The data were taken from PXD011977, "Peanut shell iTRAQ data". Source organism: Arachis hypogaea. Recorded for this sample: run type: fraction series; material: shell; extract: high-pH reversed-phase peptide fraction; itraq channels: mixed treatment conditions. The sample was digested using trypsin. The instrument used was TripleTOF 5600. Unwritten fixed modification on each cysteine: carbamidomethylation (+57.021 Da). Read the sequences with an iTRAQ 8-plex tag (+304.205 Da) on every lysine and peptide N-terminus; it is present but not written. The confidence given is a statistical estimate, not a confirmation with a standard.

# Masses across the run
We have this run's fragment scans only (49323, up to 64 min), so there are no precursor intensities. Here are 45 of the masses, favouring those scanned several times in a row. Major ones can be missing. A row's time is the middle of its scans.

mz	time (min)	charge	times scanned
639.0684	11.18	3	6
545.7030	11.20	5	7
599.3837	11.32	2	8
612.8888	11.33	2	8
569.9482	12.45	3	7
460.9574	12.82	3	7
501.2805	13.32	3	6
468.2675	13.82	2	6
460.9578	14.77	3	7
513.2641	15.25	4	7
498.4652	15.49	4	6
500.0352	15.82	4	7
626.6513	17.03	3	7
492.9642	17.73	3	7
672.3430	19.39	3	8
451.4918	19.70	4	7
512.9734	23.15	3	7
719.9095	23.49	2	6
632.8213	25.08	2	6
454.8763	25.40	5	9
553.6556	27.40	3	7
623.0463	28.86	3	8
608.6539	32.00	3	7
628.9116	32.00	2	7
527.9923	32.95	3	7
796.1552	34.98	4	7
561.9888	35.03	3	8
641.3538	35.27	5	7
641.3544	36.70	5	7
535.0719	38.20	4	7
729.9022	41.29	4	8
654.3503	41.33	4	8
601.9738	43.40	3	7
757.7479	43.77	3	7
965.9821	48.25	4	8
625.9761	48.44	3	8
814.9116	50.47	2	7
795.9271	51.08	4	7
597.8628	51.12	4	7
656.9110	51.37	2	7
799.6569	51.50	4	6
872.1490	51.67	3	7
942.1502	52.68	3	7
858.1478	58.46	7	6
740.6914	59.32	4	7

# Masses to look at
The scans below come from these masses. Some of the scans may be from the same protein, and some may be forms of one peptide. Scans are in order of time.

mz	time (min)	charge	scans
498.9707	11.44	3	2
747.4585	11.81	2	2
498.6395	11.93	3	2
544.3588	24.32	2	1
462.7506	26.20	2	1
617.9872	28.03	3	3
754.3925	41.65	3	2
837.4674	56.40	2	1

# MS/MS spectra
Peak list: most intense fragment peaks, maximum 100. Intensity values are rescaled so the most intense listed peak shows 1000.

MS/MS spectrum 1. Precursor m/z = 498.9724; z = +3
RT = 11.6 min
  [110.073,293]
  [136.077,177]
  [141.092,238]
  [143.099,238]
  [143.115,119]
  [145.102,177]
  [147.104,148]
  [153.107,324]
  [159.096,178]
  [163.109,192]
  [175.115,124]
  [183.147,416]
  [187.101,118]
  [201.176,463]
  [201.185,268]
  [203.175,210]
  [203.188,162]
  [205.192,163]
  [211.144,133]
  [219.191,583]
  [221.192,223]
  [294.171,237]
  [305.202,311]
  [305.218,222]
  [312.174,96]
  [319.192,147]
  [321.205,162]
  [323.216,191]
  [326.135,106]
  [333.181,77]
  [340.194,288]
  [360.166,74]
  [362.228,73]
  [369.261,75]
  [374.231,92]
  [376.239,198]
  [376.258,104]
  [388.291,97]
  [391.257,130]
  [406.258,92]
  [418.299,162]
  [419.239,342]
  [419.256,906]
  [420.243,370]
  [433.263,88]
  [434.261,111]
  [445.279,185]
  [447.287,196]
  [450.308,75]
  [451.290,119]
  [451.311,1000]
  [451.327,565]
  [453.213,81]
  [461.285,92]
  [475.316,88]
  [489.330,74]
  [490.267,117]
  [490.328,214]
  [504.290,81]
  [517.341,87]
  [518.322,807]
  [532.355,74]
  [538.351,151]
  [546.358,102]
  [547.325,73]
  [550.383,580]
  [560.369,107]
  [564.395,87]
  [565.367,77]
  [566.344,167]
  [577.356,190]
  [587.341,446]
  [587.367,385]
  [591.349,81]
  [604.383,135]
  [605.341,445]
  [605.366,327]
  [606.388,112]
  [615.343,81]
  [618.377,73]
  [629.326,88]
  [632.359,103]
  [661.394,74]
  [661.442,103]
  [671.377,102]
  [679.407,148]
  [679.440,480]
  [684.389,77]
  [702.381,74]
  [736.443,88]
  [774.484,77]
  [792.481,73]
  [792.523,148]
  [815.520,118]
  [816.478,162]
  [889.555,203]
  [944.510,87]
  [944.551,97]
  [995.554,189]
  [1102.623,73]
Assignment: NVSPIEVK as its M+1 isotope
Estimated confidence: 99%
Identified fragments:
y_1: 451.311
y_2: 550.383
y_3: 679.440
y_4: 792.523
y_5: 889.555
y_5²⁺: 445.279
b_1: 419.256
b_2: 518.322
b_3: 605.366
b_6: 944.551
b_3-H2O: 587.341
b_4-H2O: 684.389
a_1: 391.257
a_2: 490.328
a_3: 577.356

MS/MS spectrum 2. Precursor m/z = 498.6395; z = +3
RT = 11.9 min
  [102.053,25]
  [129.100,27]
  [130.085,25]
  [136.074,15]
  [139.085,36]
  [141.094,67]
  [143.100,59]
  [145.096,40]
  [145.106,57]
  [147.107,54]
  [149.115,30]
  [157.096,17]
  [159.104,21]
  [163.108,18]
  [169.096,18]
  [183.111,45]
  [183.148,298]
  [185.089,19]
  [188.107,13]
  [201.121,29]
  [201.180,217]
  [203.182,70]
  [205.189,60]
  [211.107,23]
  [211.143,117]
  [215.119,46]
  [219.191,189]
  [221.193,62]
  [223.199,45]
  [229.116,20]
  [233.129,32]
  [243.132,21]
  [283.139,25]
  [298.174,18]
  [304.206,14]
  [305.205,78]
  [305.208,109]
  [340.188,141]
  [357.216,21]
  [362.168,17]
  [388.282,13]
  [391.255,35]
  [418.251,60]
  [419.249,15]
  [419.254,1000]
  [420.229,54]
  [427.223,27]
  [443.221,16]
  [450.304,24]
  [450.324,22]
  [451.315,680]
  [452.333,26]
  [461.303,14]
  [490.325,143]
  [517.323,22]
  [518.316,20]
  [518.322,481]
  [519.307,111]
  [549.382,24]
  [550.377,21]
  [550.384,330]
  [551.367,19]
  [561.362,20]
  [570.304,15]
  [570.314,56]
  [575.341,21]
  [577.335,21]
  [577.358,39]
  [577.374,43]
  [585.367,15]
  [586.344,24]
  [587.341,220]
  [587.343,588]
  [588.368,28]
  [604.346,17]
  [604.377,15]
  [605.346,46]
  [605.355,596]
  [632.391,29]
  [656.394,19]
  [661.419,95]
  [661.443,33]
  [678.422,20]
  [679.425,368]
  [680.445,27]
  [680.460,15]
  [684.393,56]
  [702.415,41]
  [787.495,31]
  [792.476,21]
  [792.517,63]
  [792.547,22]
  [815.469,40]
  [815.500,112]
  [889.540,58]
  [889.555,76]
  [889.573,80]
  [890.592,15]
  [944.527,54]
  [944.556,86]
Assignment: NVSPIEVK
Estimated confidence: 99%
Identified fragments:
y_1: 451.315
y_2: 550.384
y_3: 679.425
y_4: 792.517
y_5: 889.573
b_1: 419.254
b_2: 518.322
b_3: 605.355
b_4: 702.415
b_5: 815.500
b_6: 944.527
y_3-H2O: 661.419
b_3-H2O: 587.343
b_4-H2O: 684.393
a_1: 391.255
a_2: 490.325
a_3: 577.358
a_5: 787.495
internal-PI-CO: 183.148
internal-EV-CO: 201.121
internal-EV-H2O: 211.107
internal-PI: 211.143
internal-EV: 229.116
internal-IE: 243.132
internal-SPI: 298.174
internal-PIE: 340.188
Imm-E: 102.053

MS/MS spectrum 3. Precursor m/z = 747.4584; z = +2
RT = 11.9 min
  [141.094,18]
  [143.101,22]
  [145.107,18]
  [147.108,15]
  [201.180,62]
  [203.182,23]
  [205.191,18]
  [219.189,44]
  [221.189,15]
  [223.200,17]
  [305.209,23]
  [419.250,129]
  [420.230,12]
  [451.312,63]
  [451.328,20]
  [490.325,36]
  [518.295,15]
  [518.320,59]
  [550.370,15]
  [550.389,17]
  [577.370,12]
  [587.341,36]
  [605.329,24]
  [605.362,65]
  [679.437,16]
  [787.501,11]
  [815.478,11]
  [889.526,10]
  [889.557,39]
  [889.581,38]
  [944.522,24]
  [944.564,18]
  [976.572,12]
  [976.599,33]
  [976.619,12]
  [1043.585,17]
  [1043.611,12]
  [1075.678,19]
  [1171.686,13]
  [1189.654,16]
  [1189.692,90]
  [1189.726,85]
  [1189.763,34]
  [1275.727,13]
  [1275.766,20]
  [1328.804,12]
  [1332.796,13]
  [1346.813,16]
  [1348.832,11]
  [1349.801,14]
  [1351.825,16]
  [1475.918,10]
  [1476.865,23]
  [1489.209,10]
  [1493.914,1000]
The same neutral mass as scan 2, in a different charge state and at about the same time. The peaks in common include that scan's b_1, b_2, b_3, b_6, y_1, y_2, y_3 and y_5.
Assignment: NVSPIEVK
Estimated confidence: 99%
Identified fragments:
y_1: 451.312
y_2: 550.389
y_3: 679.437
y_5: 889.557
y_6: 976.599
y_7: 1075.678
b_1: 419.250
b_2: 518.320
b_3: 605.362
b_5: 815.478
b_6: 944.522
b_7: 1043.611
b_3-H2O: 587.341
a_2: 490.325
a_3: 577.370
a_5: 787.501
precursor: 1493.914
tag ion: 305.209

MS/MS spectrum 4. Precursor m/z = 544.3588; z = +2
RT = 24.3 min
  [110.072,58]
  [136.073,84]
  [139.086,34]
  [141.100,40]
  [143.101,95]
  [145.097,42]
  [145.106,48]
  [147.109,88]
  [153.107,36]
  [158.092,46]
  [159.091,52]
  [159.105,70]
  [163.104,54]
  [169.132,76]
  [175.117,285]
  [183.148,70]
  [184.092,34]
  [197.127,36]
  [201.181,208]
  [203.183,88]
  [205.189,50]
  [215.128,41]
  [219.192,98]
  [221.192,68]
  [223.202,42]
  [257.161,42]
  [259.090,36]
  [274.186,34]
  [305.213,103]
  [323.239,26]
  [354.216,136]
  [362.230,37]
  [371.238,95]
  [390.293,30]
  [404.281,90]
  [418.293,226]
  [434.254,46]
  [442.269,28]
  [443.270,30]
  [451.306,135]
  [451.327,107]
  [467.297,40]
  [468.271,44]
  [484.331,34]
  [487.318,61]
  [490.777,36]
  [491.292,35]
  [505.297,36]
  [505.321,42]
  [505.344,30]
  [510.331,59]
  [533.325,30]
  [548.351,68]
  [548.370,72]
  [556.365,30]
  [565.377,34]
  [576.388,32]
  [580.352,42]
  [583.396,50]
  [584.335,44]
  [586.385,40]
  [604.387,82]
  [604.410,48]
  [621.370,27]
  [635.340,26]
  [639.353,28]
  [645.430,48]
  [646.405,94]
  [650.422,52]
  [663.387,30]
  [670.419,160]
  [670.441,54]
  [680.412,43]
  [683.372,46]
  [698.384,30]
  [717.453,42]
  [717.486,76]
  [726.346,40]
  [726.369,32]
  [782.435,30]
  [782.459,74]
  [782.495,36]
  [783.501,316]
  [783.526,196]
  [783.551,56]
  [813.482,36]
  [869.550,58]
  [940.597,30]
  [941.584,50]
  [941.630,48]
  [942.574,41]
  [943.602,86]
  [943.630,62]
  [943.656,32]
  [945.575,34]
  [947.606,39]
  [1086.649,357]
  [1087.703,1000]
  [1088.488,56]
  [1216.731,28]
Assignment: LSVIPVR
Estimated confidence: 99%
Identified fragments:
y_1: 175.117
y_2: 274.186
y_3: 371.238
y_4: 484.331
y_5: 583.396
y_6: 670.419
b_1: 418.293
b_2: 505.321
b_3: 604.387
b_4: 717.486
y_1-NH3: 158.092
y_2-NH3: 257.161
y_3-NH3: 354.216
y_4-NH3: 467.297
b_2-H2O: 487.318
b_3-H2O: 586.385
a_1: 390.293
a_3: 576.388
precursor: 1087.703
tag ion: 305.213

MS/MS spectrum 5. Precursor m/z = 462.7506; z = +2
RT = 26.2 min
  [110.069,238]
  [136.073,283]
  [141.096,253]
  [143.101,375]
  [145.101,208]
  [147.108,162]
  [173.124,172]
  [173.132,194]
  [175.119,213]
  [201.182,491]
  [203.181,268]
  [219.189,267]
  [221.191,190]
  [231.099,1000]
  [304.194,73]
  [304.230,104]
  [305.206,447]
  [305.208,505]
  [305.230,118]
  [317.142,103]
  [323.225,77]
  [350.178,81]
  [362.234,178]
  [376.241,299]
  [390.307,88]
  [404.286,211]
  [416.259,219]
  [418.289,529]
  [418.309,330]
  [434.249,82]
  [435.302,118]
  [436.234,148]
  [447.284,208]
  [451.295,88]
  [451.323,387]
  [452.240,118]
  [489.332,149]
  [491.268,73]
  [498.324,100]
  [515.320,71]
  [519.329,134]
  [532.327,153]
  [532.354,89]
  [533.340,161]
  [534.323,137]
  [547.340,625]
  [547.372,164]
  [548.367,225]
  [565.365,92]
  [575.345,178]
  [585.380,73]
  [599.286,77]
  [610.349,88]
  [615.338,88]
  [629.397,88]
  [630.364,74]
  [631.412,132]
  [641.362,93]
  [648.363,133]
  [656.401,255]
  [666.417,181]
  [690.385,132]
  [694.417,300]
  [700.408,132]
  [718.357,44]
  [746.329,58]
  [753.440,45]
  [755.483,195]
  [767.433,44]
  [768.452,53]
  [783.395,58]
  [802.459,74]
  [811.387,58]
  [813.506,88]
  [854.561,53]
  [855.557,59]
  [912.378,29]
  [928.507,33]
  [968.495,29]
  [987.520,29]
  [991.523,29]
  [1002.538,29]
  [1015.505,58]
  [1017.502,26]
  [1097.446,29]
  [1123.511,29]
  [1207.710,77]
Assignment: no reliable match

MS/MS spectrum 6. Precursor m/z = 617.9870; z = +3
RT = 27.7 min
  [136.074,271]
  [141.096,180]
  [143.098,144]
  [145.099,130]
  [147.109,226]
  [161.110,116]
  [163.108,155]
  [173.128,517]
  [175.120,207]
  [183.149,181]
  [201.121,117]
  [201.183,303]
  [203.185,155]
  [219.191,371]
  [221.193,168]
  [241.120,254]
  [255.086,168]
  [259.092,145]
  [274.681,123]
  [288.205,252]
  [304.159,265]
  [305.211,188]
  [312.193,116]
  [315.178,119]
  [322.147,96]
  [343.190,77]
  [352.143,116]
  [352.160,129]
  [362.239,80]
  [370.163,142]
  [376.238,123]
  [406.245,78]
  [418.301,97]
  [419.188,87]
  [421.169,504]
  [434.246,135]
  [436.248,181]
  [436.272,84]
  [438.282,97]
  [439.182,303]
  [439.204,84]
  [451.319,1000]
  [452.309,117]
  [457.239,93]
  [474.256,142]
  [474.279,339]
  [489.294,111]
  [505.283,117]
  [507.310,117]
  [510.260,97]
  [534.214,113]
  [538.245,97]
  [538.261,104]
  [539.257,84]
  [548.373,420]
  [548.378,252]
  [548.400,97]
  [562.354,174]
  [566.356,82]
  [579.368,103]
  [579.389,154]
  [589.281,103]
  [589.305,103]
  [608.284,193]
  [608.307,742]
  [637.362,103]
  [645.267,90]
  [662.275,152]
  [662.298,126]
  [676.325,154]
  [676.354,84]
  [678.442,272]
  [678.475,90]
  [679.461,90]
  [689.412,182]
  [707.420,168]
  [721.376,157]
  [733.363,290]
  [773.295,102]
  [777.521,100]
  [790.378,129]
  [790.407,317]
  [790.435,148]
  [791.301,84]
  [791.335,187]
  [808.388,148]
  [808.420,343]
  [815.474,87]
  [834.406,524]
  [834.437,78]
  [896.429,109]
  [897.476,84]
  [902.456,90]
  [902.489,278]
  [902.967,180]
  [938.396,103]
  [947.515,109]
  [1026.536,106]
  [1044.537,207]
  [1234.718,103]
Assignment: MGDISPLTGSN(deam)GEIR
Estimated confidence: 98%
Identified fragments:
y_1: 175.120
y_2: 288.205
y_4: 474.279
y_5: 589.305
y_6: 676.325
y_7: 733.363
y_8: 834.406
y_10: 1044.537
b_1: 436.248
b_3: 608.307
b_4: 721.376
b_5: 808.420
y_4-NH3: 457.239
y_10-H2O: 1026.536
b_5-H2O: 790.407

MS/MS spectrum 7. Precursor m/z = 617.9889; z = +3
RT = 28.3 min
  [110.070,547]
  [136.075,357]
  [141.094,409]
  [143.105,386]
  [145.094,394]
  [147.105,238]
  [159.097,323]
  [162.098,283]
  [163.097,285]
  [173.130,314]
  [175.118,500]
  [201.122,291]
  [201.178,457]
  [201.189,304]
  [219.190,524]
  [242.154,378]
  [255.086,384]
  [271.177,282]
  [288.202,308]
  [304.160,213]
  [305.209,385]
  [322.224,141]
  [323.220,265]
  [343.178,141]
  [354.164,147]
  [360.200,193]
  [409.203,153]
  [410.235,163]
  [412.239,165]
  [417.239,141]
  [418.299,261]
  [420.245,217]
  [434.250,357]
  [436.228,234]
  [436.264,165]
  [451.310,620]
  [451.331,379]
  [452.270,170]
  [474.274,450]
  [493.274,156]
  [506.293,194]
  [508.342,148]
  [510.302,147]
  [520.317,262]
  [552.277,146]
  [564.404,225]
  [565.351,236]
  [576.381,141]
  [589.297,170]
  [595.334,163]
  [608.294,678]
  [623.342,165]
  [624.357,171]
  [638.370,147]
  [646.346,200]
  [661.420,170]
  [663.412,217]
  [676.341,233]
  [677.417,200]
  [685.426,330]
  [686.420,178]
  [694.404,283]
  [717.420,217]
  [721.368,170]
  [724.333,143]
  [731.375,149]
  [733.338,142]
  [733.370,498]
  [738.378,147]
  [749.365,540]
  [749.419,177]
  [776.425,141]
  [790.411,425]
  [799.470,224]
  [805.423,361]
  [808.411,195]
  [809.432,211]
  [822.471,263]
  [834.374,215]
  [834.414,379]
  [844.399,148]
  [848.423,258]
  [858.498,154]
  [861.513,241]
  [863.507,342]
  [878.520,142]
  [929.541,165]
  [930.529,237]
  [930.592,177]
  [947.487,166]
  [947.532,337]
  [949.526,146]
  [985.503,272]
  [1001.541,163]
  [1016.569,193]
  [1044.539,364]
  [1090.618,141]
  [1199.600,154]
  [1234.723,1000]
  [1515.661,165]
Same precursor as scan 6. Recurring here: scan 6's b_3, b_5, y_1, y_2, y_4, y_5 and y_10.
Assignment: MGDISPLTGSN(deam)GEIR
Estimated confidence: 85%
Identified fragments:
y_1: 175.118
y_2: 288.202
y_3: 417.239
y_4: 474.274
y_5: 589.297
y_7: 733.338
y_9: 947.487
y_10: 1044.539
b_2: 493.274
b_3: 608.294
b_5: 808.411
y_2-NH3: 271.177
b_5-H2O: 790.411
tag ion: 305.209

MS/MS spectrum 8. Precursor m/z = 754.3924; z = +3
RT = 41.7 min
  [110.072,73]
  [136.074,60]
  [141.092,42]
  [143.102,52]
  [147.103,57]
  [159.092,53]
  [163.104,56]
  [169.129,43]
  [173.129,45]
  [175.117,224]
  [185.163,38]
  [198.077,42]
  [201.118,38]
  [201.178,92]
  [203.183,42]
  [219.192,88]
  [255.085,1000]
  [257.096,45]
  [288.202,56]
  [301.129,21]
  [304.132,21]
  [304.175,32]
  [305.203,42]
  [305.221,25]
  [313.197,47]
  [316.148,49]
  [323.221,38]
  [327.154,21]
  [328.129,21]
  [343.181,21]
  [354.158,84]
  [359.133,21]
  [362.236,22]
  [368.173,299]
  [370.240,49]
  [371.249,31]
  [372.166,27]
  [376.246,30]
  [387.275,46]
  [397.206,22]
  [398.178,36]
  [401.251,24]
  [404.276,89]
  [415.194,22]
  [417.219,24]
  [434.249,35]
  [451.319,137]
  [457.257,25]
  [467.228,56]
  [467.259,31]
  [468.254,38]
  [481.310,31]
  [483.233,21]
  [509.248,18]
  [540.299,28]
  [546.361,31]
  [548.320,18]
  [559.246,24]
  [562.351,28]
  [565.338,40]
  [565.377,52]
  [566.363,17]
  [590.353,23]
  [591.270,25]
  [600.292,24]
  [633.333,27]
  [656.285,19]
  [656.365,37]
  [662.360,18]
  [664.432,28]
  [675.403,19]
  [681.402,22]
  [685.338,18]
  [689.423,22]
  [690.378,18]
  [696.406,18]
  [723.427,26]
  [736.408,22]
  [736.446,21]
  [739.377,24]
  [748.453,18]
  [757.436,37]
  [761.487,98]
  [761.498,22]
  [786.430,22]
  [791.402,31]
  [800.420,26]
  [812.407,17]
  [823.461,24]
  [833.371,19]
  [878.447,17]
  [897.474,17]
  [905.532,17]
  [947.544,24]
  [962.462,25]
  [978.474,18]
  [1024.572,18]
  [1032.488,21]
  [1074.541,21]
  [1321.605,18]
Assignment: unknown

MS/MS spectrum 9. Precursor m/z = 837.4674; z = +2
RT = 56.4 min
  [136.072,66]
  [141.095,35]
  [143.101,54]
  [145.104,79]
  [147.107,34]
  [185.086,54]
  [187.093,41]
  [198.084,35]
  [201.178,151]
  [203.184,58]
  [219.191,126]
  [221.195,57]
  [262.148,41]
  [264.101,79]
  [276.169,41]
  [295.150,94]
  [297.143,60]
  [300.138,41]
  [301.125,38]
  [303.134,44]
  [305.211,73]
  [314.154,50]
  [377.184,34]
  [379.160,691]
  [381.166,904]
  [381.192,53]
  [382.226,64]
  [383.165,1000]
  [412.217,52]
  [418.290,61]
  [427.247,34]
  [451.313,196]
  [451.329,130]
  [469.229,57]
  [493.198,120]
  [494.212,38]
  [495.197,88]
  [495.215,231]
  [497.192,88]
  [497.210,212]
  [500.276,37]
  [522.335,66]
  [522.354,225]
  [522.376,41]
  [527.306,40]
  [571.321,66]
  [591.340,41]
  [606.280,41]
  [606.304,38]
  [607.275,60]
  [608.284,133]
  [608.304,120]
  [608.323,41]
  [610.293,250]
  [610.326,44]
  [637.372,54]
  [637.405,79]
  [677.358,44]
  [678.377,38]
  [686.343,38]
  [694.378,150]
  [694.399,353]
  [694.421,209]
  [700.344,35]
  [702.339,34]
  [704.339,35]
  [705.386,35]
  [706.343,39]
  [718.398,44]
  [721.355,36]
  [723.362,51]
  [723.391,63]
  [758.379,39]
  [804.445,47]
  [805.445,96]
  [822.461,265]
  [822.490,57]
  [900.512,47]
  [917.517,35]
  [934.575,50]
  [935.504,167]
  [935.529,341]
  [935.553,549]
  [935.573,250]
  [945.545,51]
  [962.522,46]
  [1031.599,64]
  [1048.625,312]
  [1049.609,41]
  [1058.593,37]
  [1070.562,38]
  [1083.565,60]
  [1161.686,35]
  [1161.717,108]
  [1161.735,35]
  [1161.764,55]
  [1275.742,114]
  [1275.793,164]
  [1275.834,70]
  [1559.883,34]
Assignment: none found

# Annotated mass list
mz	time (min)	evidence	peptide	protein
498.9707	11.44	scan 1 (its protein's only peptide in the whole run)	NVSPIEVK as its M+1 isotope	Photosystem I reaction center subunit II, chloroplastic (A0A444XGJ6) (rests on one peptide)
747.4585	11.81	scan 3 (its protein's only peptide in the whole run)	NVSPIEVK	Photosystem I reaction center subunit II, chloroplastic (A0A444XGJ6) (rests on one peptide)
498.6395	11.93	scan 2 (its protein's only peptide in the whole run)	NVSPIEVK	Photosystem I reaction center subunit II, chloroplastic (A0A444XGJ6) (rests on one peptide)
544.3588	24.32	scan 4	LSVIPVR	Small ribosomal subunit protein uS5 (A0A445E7V8)
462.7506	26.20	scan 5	unknown	-
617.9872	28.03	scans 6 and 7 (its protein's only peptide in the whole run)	MGDISPLTGSN(deam)GEIR	Peroxidase (A0A444X4X2) (rests on one peptide)
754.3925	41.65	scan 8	unknown	-
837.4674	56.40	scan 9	unknown	-